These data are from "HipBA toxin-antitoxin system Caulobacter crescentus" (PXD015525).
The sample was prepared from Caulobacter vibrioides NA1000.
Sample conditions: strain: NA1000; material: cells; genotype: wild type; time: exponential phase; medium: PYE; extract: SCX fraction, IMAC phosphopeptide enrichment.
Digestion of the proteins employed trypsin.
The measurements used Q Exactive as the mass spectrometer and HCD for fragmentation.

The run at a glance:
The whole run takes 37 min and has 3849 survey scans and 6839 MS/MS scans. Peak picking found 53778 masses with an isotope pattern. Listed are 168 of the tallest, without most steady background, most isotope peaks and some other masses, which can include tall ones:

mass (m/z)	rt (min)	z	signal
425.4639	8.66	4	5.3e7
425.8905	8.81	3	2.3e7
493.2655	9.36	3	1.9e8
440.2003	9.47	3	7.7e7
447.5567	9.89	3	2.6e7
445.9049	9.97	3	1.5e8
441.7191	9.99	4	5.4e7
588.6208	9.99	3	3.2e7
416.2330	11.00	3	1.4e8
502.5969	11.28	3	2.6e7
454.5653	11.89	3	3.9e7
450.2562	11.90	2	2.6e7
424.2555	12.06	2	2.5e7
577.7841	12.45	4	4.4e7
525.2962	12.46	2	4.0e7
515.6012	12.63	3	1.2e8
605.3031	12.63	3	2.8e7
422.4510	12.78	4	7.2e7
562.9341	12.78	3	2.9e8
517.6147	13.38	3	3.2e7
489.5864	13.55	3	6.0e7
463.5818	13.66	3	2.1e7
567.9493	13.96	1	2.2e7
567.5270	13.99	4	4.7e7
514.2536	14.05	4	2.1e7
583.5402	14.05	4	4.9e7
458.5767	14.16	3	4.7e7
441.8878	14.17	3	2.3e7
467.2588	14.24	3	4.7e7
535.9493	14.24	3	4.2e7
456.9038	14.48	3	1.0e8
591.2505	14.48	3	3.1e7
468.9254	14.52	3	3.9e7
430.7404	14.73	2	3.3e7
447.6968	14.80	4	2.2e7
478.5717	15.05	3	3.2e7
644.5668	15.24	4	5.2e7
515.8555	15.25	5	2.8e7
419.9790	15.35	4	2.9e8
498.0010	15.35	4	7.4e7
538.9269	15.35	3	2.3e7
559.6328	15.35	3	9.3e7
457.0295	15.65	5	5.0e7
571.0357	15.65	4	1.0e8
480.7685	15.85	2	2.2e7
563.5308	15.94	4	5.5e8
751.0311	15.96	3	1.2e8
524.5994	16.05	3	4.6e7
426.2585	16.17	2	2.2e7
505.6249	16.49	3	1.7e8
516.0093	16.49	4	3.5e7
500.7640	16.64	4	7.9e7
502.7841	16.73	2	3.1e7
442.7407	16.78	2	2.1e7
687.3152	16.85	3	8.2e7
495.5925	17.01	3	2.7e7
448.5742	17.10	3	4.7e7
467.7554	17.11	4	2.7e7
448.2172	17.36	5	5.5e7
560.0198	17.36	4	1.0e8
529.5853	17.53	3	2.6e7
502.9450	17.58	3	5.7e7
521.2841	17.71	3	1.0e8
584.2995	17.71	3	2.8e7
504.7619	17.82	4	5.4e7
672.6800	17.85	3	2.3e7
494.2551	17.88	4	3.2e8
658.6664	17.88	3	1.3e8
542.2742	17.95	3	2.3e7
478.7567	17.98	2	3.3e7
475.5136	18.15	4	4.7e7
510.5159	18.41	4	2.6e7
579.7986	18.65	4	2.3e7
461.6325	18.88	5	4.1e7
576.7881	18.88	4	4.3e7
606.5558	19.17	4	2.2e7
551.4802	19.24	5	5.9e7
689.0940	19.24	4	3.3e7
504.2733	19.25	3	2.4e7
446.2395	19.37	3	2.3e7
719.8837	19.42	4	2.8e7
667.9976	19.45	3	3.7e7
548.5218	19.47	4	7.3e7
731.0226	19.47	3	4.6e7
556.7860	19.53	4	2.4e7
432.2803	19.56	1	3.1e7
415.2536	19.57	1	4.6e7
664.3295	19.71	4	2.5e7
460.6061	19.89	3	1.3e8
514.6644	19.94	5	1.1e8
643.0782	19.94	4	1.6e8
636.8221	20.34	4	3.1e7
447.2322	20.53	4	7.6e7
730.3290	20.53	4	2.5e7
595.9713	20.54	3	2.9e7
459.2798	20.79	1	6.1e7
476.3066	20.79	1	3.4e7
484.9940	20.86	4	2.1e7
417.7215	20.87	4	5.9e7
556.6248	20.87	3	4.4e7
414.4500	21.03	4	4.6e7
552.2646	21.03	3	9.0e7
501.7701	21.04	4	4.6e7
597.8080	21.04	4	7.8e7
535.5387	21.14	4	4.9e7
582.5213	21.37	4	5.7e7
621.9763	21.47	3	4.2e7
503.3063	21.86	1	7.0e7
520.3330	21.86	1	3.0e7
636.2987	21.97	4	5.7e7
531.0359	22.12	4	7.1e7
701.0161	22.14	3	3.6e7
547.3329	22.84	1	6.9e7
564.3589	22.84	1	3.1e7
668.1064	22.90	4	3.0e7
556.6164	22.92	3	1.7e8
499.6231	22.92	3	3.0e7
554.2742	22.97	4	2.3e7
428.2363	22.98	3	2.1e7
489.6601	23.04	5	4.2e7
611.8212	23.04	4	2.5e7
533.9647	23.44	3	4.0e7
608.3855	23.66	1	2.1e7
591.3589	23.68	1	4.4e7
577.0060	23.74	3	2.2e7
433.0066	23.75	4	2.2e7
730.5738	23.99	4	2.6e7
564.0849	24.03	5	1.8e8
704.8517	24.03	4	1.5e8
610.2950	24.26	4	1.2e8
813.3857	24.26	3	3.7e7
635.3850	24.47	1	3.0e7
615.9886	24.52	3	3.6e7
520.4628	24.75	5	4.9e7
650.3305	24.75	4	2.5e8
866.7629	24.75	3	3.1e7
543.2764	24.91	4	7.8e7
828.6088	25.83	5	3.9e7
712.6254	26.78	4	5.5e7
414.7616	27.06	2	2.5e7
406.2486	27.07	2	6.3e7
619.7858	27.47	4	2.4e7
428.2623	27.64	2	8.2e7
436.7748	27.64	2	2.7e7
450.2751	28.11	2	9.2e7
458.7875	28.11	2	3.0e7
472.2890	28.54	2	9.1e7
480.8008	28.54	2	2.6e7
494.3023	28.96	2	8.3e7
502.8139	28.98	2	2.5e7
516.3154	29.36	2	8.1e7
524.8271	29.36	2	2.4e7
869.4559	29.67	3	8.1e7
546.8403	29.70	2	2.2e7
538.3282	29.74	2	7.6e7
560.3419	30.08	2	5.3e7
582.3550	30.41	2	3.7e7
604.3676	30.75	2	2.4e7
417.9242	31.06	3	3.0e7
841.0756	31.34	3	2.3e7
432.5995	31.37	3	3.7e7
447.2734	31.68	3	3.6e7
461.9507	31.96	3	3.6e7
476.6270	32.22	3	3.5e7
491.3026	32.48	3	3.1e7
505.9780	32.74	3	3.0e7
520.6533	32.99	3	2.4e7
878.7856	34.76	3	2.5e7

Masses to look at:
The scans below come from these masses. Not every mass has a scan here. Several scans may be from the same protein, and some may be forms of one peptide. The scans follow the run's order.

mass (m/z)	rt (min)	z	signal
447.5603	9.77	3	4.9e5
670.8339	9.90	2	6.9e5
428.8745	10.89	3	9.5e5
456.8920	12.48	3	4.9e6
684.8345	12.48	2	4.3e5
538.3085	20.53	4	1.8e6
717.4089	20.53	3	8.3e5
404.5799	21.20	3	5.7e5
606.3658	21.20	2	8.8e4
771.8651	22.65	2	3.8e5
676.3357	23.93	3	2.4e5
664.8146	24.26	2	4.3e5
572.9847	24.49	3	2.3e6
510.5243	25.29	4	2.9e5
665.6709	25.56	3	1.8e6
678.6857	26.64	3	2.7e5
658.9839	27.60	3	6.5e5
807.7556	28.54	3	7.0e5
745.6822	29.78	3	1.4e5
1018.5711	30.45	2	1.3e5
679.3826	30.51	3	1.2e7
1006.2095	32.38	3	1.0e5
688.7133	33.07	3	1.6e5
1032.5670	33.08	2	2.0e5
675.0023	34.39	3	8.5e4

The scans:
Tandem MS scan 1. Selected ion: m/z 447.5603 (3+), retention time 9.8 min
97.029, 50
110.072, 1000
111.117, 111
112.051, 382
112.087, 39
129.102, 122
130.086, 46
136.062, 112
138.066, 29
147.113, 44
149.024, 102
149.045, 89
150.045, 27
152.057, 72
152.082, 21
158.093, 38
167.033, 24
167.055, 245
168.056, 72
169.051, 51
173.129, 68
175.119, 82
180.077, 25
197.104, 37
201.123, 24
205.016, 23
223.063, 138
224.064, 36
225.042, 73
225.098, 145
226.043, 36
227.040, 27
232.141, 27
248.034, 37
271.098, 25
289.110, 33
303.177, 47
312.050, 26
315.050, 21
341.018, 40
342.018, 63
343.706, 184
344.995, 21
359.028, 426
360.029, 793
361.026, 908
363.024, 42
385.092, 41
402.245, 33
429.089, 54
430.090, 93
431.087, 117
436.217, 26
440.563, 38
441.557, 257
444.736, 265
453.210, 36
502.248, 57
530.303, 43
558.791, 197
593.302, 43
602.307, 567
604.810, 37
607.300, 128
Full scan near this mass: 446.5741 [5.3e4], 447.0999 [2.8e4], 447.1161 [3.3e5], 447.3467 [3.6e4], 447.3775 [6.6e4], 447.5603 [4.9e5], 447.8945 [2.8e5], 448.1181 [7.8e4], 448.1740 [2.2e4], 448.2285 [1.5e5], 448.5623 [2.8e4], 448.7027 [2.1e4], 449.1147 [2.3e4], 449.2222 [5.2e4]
Annotated peaks:
175.119  y1+ +R
232.141  y2+ +G
303.177  y3+ +A
402.245  y4+ +V
530.303  y5+ +Q
343.706  y6++ +R
444.736  y8++ +SD
502.248  y9++ +D
558.791  y10++ +L
602.307  y11++ +S
225.098  b2+ +HS
453.210  b4+ +LD
158.093  y1-NH3+
593.302  y11-H2O++
197.104  a2+
441.557  precursor-H2O+++
110.072  H immonium
112.087  R-NH3 immonium
ID: HSLDSDRQVAGR, 99%
Protein: Esterase lipase Family protein (CCNA_00388, A0A0H3C6Q2)

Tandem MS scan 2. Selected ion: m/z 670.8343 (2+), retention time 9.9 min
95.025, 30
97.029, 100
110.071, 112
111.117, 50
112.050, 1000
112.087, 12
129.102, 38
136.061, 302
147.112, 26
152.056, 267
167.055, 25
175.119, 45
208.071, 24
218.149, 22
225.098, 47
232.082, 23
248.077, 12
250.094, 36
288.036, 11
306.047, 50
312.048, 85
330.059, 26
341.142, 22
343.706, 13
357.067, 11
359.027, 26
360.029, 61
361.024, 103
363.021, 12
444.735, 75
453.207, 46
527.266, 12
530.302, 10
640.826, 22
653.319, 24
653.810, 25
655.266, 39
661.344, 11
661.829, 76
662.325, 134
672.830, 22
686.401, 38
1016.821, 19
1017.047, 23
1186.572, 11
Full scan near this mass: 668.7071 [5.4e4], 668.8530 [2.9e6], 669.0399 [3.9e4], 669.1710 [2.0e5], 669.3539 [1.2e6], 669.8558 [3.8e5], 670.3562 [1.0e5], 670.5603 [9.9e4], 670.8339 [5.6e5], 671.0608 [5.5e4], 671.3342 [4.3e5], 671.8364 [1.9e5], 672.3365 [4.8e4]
Same neutral mass as scan 1, at another charge and at about the same time. Recurring here: scan 1's b2+, b4+, y1+, y5+, y6++ and y8++.
Annotated peaks:
175.119  y1+ +R
530.302  y5+
686.401  y6+ +R
343.706  y6++
444.735  y8++ +SD
225.098  b2+ +HS
453.207  b4+ +LD
655.266  b6+ +SD
1186.572  y11-NH3+
661.829  precursor-H2O++
662.325  precursor-NH3++
110.071  H immonium
112.087  R-NH3 immonium
ID: HSLDSDRQVAGR, 90%
Protein: Esterase lipase Family protein (CCNA_00388, A0A0H3C6Q2)

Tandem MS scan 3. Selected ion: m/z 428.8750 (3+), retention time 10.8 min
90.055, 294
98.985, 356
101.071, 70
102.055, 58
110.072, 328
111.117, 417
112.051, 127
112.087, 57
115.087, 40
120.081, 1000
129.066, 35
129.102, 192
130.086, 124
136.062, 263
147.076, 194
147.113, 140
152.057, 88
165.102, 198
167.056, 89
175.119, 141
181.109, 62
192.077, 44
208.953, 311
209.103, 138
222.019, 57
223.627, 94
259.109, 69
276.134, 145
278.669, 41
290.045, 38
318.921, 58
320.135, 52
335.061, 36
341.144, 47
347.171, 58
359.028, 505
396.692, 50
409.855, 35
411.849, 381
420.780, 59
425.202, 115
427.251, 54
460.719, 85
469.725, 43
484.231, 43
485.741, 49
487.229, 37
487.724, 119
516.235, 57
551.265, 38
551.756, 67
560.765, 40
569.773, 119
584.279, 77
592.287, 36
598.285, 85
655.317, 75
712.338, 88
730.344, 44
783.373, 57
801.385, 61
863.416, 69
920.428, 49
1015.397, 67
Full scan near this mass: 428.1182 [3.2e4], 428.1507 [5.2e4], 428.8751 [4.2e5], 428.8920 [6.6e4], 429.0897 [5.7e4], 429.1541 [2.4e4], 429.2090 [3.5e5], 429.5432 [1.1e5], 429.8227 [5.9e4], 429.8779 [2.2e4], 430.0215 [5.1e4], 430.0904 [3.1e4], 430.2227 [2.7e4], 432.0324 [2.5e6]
Annotated peaks:
90.055  y1+ +A
147.076  y2+ +G
730.344  y8+
801.385  y9+ +A
469.725  y10++ +H
276.134  b2+ +FQ
347.171  b3+ +A
484.231  b4+ +H
569.773  b11++
598.285  b12++ +G
129.066  y2-H2O+
712.338  y8-H2O+
783.373  y9-H2O+
920.428  y10-H2O+
460.719  y10-H2O++
259.109  b2-NH3+
560.765  b11-H2O++
341.144  int. PAGD
101.071  Q immonium
110.072  H immonium
112.087  R-NH3 immonium
120.081  F immonium
ID: FQAHASRPAGDGA, 99%
Protein: FAD assembly factor SdhE (CCNA_01921, A0A0H3CAN3)

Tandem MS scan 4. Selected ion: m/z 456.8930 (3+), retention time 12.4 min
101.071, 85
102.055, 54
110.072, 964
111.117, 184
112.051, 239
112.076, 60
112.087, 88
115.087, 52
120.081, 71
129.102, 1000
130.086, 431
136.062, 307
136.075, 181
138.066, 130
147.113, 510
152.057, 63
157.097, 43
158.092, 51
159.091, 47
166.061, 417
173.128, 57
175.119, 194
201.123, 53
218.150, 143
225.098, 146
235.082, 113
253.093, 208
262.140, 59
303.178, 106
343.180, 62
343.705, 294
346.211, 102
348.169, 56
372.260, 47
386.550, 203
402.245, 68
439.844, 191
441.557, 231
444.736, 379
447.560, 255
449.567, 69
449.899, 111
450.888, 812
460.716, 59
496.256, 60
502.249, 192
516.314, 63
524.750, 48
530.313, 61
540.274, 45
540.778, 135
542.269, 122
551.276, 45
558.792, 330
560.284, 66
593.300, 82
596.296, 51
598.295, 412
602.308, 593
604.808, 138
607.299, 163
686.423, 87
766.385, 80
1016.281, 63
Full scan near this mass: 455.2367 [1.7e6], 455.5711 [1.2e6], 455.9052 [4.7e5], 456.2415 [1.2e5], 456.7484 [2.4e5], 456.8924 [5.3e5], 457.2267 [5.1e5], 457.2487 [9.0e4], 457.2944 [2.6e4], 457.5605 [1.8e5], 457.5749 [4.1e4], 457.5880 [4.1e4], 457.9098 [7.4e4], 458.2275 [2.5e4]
Compared with scan 1, this peptide measures about 28.00 Da heavier. Shared peaks include that scan's y1+, y3+, y4+, y6++, y8++, y9++, y10++ and y11++. Moved by the same mass: scan 1's b2+ to 253.093.
Annotated peaks:
175.119  y1+ +R
303.178  y3+ +AG
402.245  y4+ +V
343.705  y6++ +RQ
444.736  y8++ +SD
502.249  y9++ +D
558.792  y10++ +L
602.308  y11++ +S
166.061  b1+ +(fo)-H
253.093  b2+ +S
158.092  y1-NH3+
593.300  y11-H2O++
235.082  b2-H2O+
348.169  b3-H2O+
138.066  a1+
225.098  a2+
450.888  precursor-H2O+++
173.128  int. SL-CO
201.123  int. SL
101.071  Q immonium
110.072  H immonium
112.087  R-NH3 immonium
ID: (fo)-HSLDSDRQVAGR, 85%
Protein: Esterase lipase Family protein (CCNA_00388, A0A0H3C6Q2)

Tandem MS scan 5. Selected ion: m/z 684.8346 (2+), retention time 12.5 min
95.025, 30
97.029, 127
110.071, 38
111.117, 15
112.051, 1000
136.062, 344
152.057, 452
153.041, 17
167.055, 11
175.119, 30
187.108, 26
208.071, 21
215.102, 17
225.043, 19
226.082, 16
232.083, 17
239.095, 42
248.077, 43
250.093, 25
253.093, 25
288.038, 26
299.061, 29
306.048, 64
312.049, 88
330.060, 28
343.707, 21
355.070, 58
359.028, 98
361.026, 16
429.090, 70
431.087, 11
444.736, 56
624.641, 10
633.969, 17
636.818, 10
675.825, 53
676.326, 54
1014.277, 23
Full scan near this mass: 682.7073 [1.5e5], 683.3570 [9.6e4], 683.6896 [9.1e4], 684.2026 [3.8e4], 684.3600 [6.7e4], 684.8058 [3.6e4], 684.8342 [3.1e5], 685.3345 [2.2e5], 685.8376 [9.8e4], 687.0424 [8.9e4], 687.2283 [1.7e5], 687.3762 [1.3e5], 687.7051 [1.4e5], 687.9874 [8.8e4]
Annotated peaks:
175.119  y1+ +R
343.707  y6++
444.736  y8++ +SD
253.093  b2+ +(fo)-HS
675.825  precursor-H2O++
676.326  precursor-NH3++
110.071  H immonium
ID: (fo)-HSLDSDRQVAGR, 35%
Protein: Esterase lipase Family protein (CCNA_00388, A0A0H3C6Q2), if the peptide is right

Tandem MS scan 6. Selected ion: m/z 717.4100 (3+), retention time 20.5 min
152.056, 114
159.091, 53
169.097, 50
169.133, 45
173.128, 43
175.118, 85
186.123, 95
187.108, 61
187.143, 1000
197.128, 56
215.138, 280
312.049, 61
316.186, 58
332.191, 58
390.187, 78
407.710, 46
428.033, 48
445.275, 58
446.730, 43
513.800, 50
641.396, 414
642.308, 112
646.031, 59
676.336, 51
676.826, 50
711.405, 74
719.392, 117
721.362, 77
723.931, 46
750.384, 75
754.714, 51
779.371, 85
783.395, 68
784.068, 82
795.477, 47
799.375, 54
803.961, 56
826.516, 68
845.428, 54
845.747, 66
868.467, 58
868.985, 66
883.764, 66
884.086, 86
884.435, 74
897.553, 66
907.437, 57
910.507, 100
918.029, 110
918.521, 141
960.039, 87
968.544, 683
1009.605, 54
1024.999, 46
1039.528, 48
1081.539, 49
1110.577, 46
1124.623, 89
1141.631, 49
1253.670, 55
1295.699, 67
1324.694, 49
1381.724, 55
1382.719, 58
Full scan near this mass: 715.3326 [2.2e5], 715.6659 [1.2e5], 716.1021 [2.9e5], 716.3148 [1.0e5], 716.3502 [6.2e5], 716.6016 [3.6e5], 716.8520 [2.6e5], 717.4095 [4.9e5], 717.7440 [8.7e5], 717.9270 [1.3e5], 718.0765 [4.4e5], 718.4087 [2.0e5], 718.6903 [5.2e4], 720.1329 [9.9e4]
Annotated peaks:
332.191  y3+ +GQK
445.275  y4+ +L
641.396  y6+ +PV
826.516  y8+ +GK
897.553  y9+ +A
513.800  y10++ +E
1141.631  y11+ +D
803.961  y15++
918.029  y17++ +VE
968.544  y18++ +T
646.031  y18+++
215.138  b2+ +TI
316.186  b3+ +T
1009.605  b9+
1124.623  b10+ +D
1253.670  b11+ +E
1324.694  b12+ +A
1381.724  b13+ +G
960.039  y18-NH3++
197.128  b2-H2O+
187.143  a2+
711.405  precursor-H2O+++
186.123  int. GK
1382.719  b13+ M+1
ID: TITVERPLVDEAGKPVLGQK, 99%
Protein: site-specific DNA-methyltransferase (adenine-specific) (CCNA_00656, A0A0H3C6A9)

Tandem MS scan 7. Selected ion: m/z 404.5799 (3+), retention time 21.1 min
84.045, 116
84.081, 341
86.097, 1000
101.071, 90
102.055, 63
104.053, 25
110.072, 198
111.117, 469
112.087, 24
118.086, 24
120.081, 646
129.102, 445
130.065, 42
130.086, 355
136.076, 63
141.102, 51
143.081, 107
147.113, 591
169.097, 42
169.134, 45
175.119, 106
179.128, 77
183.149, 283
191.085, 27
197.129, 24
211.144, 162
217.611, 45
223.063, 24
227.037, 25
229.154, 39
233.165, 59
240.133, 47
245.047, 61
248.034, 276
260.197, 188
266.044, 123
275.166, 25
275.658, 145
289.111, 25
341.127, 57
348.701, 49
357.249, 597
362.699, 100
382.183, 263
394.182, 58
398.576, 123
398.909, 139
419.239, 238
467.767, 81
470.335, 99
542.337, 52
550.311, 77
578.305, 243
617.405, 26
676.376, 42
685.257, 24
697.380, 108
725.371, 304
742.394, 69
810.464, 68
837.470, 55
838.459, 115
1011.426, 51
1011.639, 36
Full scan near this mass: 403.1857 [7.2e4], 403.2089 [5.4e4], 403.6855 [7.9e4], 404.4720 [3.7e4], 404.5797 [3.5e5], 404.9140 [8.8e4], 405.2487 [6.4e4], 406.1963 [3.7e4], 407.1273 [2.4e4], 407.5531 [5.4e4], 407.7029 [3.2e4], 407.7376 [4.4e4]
Annotated peaks:
147.113  y1+ +K
260.197  y2+ +L
357.249  y3+ +P
179.128  y3++
470.335  y4+ +I
617.405  y5+ +F
542.337  y9++
742.394  b6+
129.102  y1-H2O+
130.086  y1-NH3+
382.183  b3-NH3+
578.305  b5-NH3+
725.371  b6-NH3+
362.699  b6-H2O++
837.470  b7-H2O+
838.459  b7-NH3+
419.239  b7-H2O++
467.767  b8-H2O++
101.071  a1+
398.576  precursor-H2O+++
169.134  int. PV-CO
183.149  int. IP-CO
197.129  int. PV
211.144  int. IP
84.045  Q-NH3 immonium
84.081  K-NH3 immonium
86.097  L/I immonium
112.087  R-NH3 immonium
120.081  F immonium
398.909  precursor-H2O+++ M+1
ID: QNRPVFIPLK, 99%
Protein: DegP/HtrA-family serine protease (CCNA_02846, A0A0H3CA51)

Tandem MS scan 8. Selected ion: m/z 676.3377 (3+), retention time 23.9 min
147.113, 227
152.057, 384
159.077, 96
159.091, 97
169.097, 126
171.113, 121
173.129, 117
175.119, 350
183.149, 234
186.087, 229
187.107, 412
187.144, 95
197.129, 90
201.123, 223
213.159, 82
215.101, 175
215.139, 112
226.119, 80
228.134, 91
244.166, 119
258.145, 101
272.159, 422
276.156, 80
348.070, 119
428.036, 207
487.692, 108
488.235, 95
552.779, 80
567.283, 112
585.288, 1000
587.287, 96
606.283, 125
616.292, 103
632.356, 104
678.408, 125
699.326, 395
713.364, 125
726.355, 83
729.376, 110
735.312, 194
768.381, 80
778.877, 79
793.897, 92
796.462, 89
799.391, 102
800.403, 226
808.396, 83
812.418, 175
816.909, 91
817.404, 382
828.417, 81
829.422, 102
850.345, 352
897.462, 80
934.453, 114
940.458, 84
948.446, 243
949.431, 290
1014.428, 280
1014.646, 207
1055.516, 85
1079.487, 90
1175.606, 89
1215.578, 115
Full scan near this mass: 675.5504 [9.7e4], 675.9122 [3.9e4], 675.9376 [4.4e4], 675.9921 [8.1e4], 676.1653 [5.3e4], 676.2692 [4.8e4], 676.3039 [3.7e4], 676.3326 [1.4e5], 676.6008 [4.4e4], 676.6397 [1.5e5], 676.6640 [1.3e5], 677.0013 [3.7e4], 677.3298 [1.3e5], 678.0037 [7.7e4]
Annotated peaks:
147.113  y1+ +K
276.156  y2+ +E
488.235  y4+ +PD
585.288  y5+ +P
699.326  y6+ +N
812.418  y7+ +I
940.458  y8+ +Q
616.292  b4+
729.376  b5+ +L
800.403  b6+ +A
1215.578  b10+
258.145  y2-H2O+
567.283  y5-H2O+
159.091  W immonium
ID: FLHW(diox)LATEGQINPPDEK, 85%
Protein: Xaa-pro aminopeptidase (CCNA_01593, A0A0H3C8H0)

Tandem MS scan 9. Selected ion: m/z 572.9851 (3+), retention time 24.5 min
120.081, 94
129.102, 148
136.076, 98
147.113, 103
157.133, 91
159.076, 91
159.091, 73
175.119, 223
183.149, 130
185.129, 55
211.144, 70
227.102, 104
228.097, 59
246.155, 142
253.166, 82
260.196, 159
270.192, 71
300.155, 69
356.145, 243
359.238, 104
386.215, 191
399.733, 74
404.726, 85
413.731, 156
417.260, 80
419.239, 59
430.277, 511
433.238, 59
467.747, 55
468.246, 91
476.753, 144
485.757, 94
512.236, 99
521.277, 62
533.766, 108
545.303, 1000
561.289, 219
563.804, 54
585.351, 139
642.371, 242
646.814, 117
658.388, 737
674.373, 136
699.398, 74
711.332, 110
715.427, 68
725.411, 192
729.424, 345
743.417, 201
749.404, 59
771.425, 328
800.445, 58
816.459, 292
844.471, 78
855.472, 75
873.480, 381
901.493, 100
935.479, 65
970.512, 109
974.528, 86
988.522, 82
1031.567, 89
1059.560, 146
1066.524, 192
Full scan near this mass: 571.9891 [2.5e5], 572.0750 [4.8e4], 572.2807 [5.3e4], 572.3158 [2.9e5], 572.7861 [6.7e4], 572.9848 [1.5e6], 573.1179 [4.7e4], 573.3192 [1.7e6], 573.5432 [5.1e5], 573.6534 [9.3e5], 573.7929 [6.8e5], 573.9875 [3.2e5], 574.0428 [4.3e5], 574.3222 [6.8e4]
Annotated peaks:
175.119  y1+ +R
246.155  y2+ +A
359.238  y3+ +L
430.277  y4+ +A
545.303  y5+ +D
658.388  y6+ +I
729.424  y7+ +A
816.459  y8+ +S
873.480  y9+ +G
974.528  y10+ +T
270.192  b2+ +LR
417.260  b3+ +F
585.351  b5+ +PA
642.371  b6+ +G
743.417  b7+ +T
844.471  b8+ +T
901.493  b9+ +G
988.522  b10+ +S
1059.560  b11+ +A
855.472  y9-H2O+
253.166  b2-NH3+
725.411  b7-H2O+
413.731  b8-H2O++
970.512  b10-H2O+
485.757  b10-H2O++
521.277  b11-H2O++
715.427  a7+
1031.567  a11+
157.133  int. AI-CO
159.076  int. GT
185.129  int. AI
300.155  int. AID
120.081  F immonium
ID: LRFPAGTTGSAIDALAR, 99%
Protein: Xaa-pro aminopeptidase (CCNA_01593, A0A0H3C8H0)
Further peaks fit a co-eluting peptide: KQQQVHWMPEEVPLGEDLK, charge 4, m/z 573.54; its peaks: y1+ 147.113, y2+ 260.196, y5+ 561.289, y6+ 674.373, b6+ 749.404, y7+ 771.425, b7+ 935.479, b8+ 1066.524

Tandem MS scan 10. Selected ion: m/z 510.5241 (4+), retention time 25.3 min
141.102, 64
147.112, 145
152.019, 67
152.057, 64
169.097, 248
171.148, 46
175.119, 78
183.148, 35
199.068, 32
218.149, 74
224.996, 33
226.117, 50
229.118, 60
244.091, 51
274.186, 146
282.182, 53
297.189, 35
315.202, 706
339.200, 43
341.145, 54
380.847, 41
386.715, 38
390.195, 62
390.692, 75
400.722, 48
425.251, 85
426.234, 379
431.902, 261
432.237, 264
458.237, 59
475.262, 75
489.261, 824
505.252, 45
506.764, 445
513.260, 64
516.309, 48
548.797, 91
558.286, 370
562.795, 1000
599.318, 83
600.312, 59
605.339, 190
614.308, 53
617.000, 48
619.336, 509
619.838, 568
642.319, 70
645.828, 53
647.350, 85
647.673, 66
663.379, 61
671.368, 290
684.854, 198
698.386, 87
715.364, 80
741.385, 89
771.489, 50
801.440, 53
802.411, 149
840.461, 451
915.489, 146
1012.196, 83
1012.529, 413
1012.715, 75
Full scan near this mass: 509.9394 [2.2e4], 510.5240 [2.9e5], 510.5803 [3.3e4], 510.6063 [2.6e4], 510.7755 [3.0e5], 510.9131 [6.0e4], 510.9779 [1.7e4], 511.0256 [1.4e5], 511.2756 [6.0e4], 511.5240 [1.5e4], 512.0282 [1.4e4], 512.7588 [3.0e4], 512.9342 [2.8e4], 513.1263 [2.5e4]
Annotated peaks:
147.112  y1+ +K
218.149  y2+ +A
315.202  y3+ +P
558.286  y5+ +DQ
671.368  y6+ +I
802.411  y7+ +M
915.489  y8+ +I
600.312  y10++ +HF
614.308  y16+++
698.386  b6+
840.461  b8+ +AA
489.261  b9++ +H
562.795  b10++ +F
619.336  b11++ +I
684.854  b12++ +M
297.189  y3-H2O+
425.251  y4-H2O+
426.234  y4-NH3+
171.148  a2+
141.102  int. PA-CO
169.097  int. PA
226.117  int. QP
229.118  int. ID
244.091  int. DQ
341.145  int. DQP
619.838  b11++ M+1
ID: VVRIDDAAHFIMIDQPAK, 99%
Protein: Esterase lipase Family protein (CCNA_00388, A0A0H3C6Q2)

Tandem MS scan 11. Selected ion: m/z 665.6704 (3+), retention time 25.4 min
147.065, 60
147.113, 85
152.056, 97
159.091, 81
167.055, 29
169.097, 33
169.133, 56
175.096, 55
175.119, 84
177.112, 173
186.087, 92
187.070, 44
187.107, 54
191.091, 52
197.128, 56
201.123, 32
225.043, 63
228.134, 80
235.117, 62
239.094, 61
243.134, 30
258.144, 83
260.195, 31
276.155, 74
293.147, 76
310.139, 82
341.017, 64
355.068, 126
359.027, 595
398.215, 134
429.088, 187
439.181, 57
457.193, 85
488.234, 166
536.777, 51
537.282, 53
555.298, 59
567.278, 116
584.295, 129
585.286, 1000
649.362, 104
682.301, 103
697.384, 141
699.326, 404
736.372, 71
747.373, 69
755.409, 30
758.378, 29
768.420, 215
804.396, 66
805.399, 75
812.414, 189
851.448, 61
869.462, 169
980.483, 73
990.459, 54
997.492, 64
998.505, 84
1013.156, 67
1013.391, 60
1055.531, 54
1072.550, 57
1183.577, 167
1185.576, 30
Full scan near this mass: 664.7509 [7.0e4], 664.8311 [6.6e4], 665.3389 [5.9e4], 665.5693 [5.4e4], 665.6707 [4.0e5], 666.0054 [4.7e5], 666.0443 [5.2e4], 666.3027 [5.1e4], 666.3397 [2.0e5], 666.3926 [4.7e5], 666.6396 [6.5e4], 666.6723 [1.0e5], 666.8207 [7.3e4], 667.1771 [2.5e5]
Compared with scan 8, this peptide measures about 32.00 Da lighter. Recurring here: that scan's y1+, y2+, y4+, y5+, y6+ and y7+. Shifted by that mass: scan 8's b4+ to 584.295, b5+ to 697.384, b10+ to 1183.577.
Annotated peaks:
147.113  y1+ +K
276.155  y2+ +E
488.234  y4+ +PD
585.286  y5+ +P
293.147  y5++
699.326  y6+ +N
812.414  y7+ +I
997.492  y9+ +GQ
398.215  b3+ +FLH
584.295  b4+ +W
697.384  b5+ +L
768.420  b6+ +A
869.462  b7+ +T
998.505  b8+ +E
1055.531  b9+ +G
1183.577  b10+ +Q
258.144  y2-H2O+
567.278  y5-H2O+
682.301  y6-NH3+
851.448  b7-H2O+
980.483  b8-H2O+
186.087  int. GQ
187.070  int. EG
228.134  int. IN
310.139  int. PPD
439.181  int. PPDE
159.091  W immonium
ID: FLHWLATEGQINPPDEK, 99%
Protein: Xaa-pro aminopeptidase (CCNA_01593, A0A0H3C8H0)

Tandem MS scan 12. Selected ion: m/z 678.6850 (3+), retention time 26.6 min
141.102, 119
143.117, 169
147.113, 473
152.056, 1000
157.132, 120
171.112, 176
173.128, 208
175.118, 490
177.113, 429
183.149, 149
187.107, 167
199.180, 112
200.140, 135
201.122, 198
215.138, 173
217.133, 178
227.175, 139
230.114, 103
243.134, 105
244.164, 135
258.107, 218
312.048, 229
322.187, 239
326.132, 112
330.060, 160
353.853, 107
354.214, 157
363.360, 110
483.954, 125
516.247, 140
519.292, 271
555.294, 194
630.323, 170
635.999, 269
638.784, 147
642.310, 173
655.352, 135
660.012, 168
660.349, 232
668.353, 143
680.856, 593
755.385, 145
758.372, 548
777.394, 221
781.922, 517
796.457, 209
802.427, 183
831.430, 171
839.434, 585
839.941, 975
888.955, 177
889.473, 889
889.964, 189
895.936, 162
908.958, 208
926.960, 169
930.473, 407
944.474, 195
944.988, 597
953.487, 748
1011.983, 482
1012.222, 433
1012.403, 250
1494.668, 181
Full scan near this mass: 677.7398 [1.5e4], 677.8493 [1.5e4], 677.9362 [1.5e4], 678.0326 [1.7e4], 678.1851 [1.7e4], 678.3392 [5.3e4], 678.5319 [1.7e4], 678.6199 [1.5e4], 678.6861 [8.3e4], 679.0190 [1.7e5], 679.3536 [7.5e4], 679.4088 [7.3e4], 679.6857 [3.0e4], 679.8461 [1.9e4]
Annotated peaks:
147.113  y1+ +K
519.292  y5+
668.353  y11++
781.922  y13++ +NI
839.434  y14++ +D
888.955  y15++ +V
953.487  y16++ +E
635.999  y16+++
258.107  b3+ +GAE
758.372  b13++
908.958  b16++ +FPG
944.474  b17++ +A
200.140  y2-H2O+
201.122  y2-NH3+
354.214  y4-H2O+
944.988  y16-NH3++
230.114  a3+
839.941  y14++ M+1
ID: GAEVDNILRFERDFPGAK, 90%
Protein: DNA 3'-5' helicase (uvrD, A0A0H3C7U0)

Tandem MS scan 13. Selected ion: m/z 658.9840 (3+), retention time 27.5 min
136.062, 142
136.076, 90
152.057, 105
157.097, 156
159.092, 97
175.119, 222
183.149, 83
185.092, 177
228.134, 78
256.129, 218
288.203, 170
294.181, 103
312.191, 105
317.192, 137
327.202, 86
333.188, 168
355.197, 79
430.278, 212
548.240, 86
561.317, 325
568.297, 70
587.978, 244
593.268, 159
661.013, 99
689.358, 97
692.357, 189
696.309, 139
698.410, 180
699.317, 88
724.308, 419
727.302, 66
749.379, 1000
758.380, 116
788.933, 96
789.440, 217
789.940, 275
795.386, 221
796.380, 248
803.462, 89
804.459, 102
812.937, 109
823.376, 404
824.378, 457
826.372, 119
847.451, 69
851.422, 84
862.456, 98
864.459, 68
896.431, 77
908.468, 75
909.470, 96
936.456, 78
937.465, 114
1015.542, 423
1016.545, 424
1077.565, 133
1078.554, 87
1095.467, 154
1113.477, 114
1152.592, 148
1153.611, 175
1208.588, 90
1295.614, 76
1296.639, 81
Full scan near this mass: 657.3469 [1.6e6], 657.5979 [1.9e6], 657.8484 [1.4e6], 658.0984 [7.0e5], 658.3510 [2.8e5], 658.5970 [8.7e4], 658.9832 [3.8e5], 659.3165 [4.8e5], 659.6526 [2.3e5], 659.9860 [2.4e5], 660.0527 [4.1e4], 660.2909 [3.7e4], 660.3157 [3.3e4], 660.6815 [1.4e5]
Annotated peaks:
175.119  y1+ +R
317.192  y3+ +AA
430.278  y4+ +L
561.317  y5+ +M
692.357  y6+ +M
749.379  y7+ +G
862.456  y8+ +I
1208.588  y12+
1295.614  y13+ +S
185.092  b2+ +SP
256.129  b3+ +A
355.197  b4+ +V
1113.477  b12+
1095.467  b12-H2O+
548.240  b12-H2O++
157.097  a2+
228.134  a3+
327.202  a4+
ID: SPAVMGHSMGGTIGMMLAAR, 99%
Protein: Esterase lipase Family protein (CCNA_00388, A0A0H3C6Q2)

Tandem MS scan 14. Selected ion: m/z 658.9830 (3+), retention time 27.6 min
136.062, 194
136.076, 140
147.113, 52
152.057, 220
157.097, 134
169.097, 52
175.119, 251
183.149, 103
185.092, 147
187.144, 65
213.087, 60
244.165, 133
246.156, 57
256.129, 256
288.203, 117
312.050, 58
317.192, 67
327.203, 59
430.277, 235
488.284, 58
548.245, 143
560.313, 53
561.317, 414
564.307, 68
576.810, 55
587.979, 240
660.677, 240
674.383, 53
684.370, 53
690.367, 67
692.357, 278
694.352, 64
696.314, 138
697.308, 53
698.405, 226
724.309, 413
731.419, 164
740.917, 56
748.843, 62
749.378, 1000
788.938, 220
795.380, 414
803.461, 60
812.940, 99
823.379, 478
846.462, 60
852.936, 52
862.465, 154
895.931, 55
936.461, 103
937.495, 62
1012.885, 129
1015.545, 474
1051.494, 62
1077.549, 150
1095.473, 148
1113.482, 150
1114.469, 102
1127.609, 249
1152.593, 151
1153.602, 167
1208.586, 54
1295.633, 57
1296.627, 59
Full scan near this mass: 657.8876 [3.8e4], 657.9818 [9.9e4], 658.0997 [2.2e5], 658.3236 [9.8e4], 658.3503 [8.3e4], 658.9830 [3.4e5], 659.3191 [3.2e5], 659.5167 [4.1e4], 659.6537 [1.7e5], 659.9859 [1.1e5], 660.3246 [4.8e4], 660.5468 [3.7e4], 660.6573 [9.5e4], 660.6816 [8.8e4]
The same precursor as scan 13 and at about the same time. Shared peaks include that scan's y3+, y4+, y5+, y6+, y7+, y8+, y12+ and y13+.
Annotated peaks:
175.119  y1+ +R
246.156  y2+ +A
317.192  y3+ +A
430.277  y4+ +L
561.317  y5+ +M
692.357  y6+ +M
749.378  y7+ +G
862.465  y8+ +I
1077.549  y11+ +GGT
1208.586  y12+ +M
1295.633  y13+ +S
895.931  y18++
185.092  b2+ +SP
256.129  b3+ +A
1113.482  b12+
1095.473  b12-H2O+
548.245  b12-H2O++
157.097  a2+
1296.627  y13+ M+1
ID: SPAVMGHSMGGTIGMMLAAR, 99%
Protein: Esterase lipase Family protein (CCNA_00388, A0A0H3C6Q2)

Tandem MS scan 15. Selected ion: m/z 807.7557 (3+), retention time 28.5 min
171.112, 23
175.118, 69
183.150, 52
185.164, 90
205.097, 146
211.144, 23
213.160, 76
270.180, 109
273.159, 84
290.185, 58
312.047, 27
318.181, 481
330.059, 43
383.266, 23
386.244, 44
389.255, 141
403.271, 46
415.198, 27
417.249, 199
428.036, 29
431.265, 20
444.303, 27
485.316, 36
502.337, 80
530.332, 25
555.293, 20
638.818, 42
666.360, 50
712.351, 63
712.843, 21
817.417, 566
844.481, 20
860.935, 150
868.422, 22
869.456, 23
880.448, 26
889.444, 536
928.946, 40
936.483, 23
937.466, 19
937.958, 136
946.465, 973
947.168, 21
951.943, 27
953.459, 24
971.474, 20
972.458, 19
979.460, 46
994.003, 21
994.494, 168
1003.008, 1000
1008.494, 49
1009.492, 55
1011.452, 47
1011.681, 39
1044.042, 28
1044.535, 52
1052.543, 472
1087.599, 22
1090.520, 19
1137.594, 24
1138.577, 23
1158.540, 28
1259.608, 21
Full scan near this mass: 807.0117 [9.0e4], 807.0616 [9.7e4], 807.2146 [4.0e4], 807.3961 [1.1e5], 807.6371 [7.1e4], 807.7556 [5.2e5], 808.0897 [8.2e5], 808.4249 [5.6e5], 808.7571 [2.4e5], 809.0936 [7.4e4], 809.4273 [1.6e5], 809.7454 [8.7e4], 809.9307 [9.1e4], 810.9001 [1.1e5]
Annotated peaks:
175.118  y1+ +R
444.303  y3+ +IR
638.818  y13++
712.351  y14++ +F
817.417  y16++ +PL
860.935  y17++ +S
889.444  y18++ +G
946.465  y19++ +N
1003.008  y20++ +L
1052.543  y21++ +V
1137.594  y23++ +GI
205.097  b2+ +FG
318.181  b3+ +I
417.249  b4+ +V
530.332  b5+ +L
1158.540  y12-NH3+
1259.608  y13-NH3+
937.466  y19-H2O++
937.958  y19-NH3++
994.003  y20-H2O++
994.494  y20-NH3++
290.185  a3+
389.255  a4+
502.337  a5+
171.112  int. GI
183.150  int. PL-CO
185.164  int. IV-CO
211.144  int. PL
213.160  int. IV
270.180  int. GIV
383.266  int. GIVL
ID: FGIVLNGSPLFTGGAGSGESEIRR, 99%
Protein: site-specific DNA-methyltransferase (adenine-specific) (CCNA_00656, A0A0H3C6A9)

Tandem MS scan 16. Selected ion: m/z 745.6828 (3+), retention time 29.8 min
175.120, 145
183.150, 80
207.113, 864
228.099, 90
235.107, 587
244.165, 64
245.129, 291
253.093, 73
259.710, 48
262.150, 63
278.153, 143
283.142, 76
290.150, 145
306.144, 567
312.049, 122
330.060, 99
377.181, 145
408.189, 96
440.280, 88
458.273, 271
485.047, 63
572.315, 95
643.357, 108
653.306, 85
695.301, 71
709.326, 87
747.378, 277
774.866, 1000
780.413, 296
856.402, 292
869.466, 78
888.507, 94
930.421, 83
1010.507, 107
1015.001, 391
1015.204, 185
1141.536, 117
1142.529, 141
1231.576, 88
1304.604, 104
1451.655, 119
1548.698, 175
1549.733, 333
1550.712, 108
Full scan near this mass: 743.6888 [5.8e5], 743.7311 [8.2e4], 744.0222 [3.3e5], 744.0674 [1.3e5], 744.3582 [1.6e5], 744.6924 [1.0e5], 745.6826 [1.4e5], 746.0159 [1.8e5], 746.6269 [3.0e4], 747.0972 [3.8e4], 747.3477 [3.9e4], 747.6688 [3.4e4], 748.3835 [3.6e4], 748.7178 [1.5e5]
Annotated peaks:
175.120  y1+ +R
262.150  y2+ +S
458.273  y4+ +PV
572.315  y5+ +N
643.357  y6+ +A
780.413  y7+ +H
1010.507  y9+ +TE
1141.536  y10+ +M
1304.604  y11+ +Y
1451.655  y12+ +F
1548.698  y13+ +P
774.866  y13++
856.402  y14++ +Y
235.107  b2+ +SF
306.144  b3+ +A
377.181  b4+ +A
245.129  y2-NH3+
207.113  a2+
278.153  a3+
283.142  int. ANP
290.150  int. FAA
408.189  int. FYP
1142.529  y10+ M+1
ID: SFAAFYPFYMTEHANPVSR, 99%
Protein: DUF962 domain-containing protein (CCNA_03266, A0A0H3CEF9)

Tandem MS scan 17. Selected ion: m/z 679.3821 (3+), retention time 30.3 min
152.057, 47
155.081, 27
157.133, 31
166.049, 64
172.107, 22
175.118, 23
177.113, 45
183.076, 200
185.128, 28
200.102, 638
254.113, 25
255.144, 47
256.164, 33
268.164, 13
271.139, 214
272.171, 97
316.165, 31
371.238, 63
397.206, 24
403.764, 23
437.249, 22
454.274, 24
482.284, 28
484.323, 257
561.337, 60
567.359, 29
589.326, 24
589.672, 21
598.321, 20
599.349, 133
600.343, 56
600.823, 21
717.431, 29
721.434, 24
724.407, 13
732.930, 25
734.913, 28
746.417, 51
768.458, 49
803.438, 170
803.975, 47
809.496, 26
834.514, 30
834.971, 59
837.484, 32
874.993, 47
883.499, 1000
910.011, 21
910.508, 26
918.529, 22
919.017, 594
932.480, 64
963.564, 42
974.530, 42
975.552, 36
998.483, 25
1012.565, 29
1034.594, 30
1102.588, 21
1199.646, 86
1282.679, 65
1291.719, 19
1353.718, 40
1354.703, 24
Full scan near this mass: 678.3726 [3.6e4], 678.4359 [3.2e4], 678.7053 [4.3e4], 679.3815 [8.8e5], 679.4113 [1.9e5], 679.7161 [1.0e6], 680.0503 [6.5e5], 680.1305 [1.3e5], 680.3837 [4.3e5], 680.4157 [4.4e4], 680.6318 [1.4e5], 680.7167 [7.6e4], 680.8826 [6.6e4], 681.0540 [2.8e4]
Annotated peaks:
175.118  y1+ +R
272.171  y2+ +P
371.238  y3+ +V
484.323  y4+ +I
599.349  y5+ +D
746.417  y6+ +F
803.438  y7+ +G
932.480  y8+ +E
1102.588  y10+ +GL
1199.646  y11+ +P
734.913  y13++ +RI
834.971  y15++ +SL
883.499  y16++ +P
919.017  y17++ +A
200.102  b2+ +AQ
271.139  b3+ +A
724.407  b7+
837.484  b8+ +I
255.144  y2-NH3+
874.993  y16-NH3++
910.011  y17-H2O++
910.508  y17-NH3++
183.076  b2-NH3+
254.113  b3-NH3+
974.530  b10-NH3+
172.107  a2+
809.496  a8+
155.081  int. PG
268.164  int. IPG
397.206  int. PGLE
454.274  int. PSLR
567.359  int. PSLRI
ID: AQAPSLRIPGLEGFDIVPR, 99%
Protein: DegP/HtrA-family serine protease (CCNA_02846, A0A0H3CA51)

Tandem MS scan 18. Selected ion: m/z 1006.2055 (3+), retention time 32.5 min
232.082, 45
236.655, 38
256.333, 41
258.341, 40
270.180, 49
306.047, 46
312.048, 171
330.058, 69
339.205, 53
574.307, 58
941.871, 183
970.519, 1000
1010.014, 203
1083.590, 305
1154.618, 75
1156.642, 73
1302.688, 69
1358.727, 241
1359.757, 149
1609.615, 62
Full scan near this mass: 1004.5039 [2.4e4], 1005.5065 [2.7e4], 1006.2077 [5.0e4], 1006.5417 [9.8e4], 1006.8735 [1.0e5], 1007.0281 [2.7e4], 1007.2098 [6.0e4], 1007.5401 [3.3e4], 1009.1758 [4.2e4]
Annotated peaks:
970.519  y10+
1083.590  y11+ +I
1358.727  y14+ +GFA
270.180  b3+ +VIG
ID: VIGVNSAIYSPSGGSVGIGFAIPAEVAEGVAK, 60%
Protein: DegP/HtrA-family serine protease (CCNA_02846, A0A0H3CA51), if the peptide is right

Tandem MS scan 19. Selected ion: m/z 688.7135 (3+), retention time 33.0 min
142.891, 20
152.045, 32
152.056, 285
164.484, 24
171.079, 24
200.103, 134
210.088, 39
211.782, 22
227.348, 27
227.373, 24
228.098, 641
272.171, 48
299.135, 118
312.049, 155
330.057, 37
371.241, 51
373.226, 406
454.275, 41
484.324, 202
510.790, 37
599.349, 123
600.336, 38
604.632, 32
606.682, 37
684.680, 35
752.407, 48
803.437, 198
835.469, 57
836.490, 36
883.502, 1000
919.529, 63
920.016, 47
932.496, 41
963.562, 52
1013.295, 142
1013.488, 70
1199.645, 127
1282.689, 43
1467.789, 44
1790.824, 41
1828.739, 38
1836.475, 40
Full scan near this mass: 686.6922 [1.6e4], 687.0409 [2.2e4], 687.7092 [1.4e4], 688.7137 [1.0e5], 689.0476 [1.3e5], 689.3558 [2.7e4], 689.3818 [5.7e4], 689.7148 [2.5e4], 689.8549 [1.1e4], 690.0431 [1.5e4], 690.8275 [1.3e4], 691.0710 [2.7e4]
Relative to scan 17, this peptide measures about 27.99 Da heavier. Recurring here: scan 17's y2+, y3+, y4+, y5+, y7+, y8+, y11+ and y16++. Shifted by that mass: scan 17's b2+ to 228.098, b3+ to 299.135, b7+ to 752.407.
Annotated peaks:
272.171  y2+ +PR
371.241  y3+ +V
484.324  y4+ +I
599.349  y5+ +D
803.437  y7+ +GF
932.496  y8+ +E
1199.645  y11+ +PGL
883.502  y16++
228.098  b2+ +(fo)-AQ
299.135  b3+ +A
752.407  b7+
210.088  b2-H2O+
200.103  a2+
454.275  int. PSLR
ID: (fo)-AQAPSLRIPGLEGFDIVPR, 90%
Protein: DegP/HtrA-family serine protease (CCNA_02846, A0A0H3CA51)

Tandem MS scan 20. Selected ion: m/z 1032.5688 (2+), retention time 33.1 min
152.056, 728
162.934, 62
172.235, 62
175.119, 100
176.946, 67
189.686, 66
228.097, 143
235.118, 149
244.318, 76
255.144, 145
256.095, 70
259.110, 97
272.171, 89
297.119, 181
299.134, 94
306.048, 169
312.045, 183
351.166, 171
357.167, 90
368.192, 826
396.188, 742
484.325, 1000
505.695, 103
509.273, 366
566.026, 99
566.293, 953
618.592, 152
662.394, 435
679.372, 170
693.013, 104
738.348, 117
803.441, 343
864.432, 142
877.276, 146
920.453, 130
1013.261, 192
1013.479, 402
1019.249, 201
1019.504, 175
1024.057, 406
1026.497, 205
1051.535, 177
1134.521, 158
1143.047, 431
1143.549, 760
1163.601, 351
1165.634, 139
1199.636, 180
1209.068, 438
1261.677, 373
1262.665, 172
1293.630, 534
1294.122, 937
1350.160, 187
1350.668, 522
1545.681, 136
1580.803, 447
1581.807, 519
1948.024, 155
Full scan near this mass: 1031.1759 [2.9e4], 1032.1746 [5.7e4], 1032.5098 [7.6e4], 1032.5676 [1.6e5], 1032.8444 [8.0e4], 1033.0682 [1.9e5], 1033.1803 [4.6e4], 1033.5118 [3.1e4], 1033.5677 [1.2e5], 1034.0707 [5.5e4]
Annotated peaks:
175.119  y1+ +R
272.171  y2+ +P
484.325  y4+ +IV
803.441  y7+ +GFD
1199.636  y11+
228.097  b2+ +(fo)-AQ
299.134  b3+ +A
396.188  b4+ +P
1261.677  b12+
1580.803  b15+ +GFD
255.144  y2-NH3+
368.192  a4+
1024.057  precursor-NH3++
1581.807  b15+ M+1
ID: (fo)-AQAPSLRIPGLEGFDIVPR, 40%
Protein: DegP/HtrA-family serine protease (CCNA_02846, A0A0H3CA51), if the peptide is right

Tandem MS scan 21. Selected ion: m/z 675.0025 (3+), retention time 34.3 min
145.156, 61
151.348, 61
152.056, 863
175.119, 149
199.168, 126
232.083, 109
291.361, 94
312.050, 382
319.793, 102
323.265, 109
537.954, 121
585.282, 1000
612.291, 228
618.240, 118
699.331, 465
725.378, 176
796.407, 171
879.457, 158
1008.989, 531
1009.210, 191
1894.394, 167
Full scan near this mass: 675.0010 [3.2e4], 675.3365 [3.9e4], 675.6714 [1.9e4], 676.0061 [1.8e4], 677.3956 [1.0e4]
Annotated peaks:
585.282  y5+
699.331  y6+ +N
612.291  b4+
725.378  b5+ +L
796.407  b6+ +A
879.457  b7-H2O+
ID: (fo)-FLHWLATEGQINPPDEK, 25%
Protein: Xaa-pro aminopeptidase (CCNA_01593, A0A0H3C8H0), if the peptide is right

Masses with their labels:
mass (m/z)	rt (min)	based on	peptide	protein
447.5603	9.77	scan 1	HSLDSDRQVAGR	Esterase lipase Family protein (A0A0H3C6Q2)
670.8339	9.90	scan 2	HSLDSDRQVAGR	Esterase lipase Family protein (A0A0H3C6Q2)
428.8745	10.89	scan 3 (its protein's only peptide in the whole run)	FQAHASRPAGDGA	FAD assembly factor SdhE (A0A0H3CAN3) (rests on one peptide)
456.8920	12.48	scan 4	(fo)-HSLDSDRQVAGR	Esterase lipase Family protein (A0A0H3C6Q2)
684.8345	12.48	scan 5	(fo)-HSLDSDRQVAGR (only a guess)	Esterase lipase Family protein (A0A0H3C6Q2), if the peptide is right
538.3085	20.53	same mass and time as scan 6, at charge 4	TITVERPLVDEAGKPVLGQK	site-specific DNA-methyltransferase (adenine-specific) (A0A0H3C6A9)
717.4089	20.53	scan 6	TITVERPLVDEAGKPVLGQK	site-specific DNA-methyltransferase (adenine-specific) (A0A0H3C6A9)
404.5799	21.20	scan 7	QNRPVFIPLK	DegP/HtrA-family serine protease (A0A0H3CA51)
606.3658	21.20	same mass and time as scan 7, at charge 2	QNRPVFIPLK	DegP/HtrA-family serine protease (A0A0H3CA51)
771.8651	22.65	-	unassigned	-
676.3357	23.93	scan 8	FLHW(diox)LATEGQINPPDEK	Xaa-pro aminopeptidase (A0A0H3C8H0)
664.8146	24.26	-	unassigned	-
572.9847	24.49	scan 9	LRFPAGTTGSAIDALAR	Xaa-pro aminopeptidase (A0A0H3C8H0)
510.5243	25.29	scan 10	VVRIDDAAHFIMIDQPAK	Esterase lipase Family protein (A0A0H3C6Q2)
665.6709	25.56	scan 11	FLHWLATEGQINPPDEK	Xaa-pro aminopeptidase (A0A0H3C8H0)
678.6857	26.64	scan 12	GAEVDNILRFERDFPGAK	uvrD
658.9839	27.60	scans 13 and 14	SPAVMGHSMGGTIGMMLAAR	Esterase lipase Family protein (A0A0H3C6Q2)
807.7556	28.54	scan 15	FGIVLNGSPLFTGGAGSGESEIRR	site-specific DNA-methyltransferase (adenine-specific) (A0A0H3C6A9)
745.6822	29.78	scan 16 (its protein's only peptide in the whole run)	SFAAFYPFYMTEHANPVSR	DUF962 domain-containing protein (A0A0H3CEF9) (rests on one peptide)
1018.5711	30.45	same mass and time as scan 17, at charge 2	AQAPSLRIPGLEGFDIVPR	DegP/HtrA-family serine protease (A0A0H3CA51)
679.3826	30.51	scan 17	AQAPSLRIPGLEGFDIVPR	DegP/HtrA-family serine protease (A0A0H3CA51)
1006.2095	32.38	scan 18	VIGVNSAIYSPSGGSVGIGFAIPAEVAEGVAK (uncertain)	DegP/HtrA-family serine protease (A0A0H3CA51), if the peptide is right
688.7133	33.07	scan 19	(fo)-AQAPSLRIPGLEGFDIVPR	DegP/HtrA-family serine protease (A0A0H3CA51)
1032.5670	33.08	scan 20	(fo)-AQAPSLRIPGLEGFDIVPR (only a guess)	DegP/HtrA-family serine protease (A0A0H3CA51), if the peptide is right
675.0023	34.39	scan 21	(fo)-FLHWLATEGQINPPDEK (only a guess)	Xaa-pro aminopeptidase (A0A0H3C8H0), if the peptide is right

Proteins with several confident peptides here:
- Scans 1, 2, 4, 10, 13 and 14: 3 peptides of Esterase lipase Family protein (CCNA_00388, A0A0H3C6Q2). These scans cover residues 107-126, 200-211 and 265-282 of its 293 residues. Scan 5 may belong here too.
- Scans 6 and 15: 2 peptides of site-specific DNA-methyltransferase (adenine-specific) (CCNA_00656, A0A0H3C6A9). These scans cover residues 343-366 and 501-520 of its 611 residues.
- Scans 7, 17 and 19: 2 peptides of DegP/HtrA-family serine protease (CCNA_02846, A0A0H3CA51). These scans cover residues 81-99 and 518-527 of its 530 residues. Scans 18 and 20 may belong here too.
- Scans 8, 9 and 11: 2 peptides of Xaa-pro aminopeptidase (CCNA_01593, A0A0H3C8H0). These scans cover residues 334-350 and 447-463 of its 603 residues. Scan 21 may belong here too.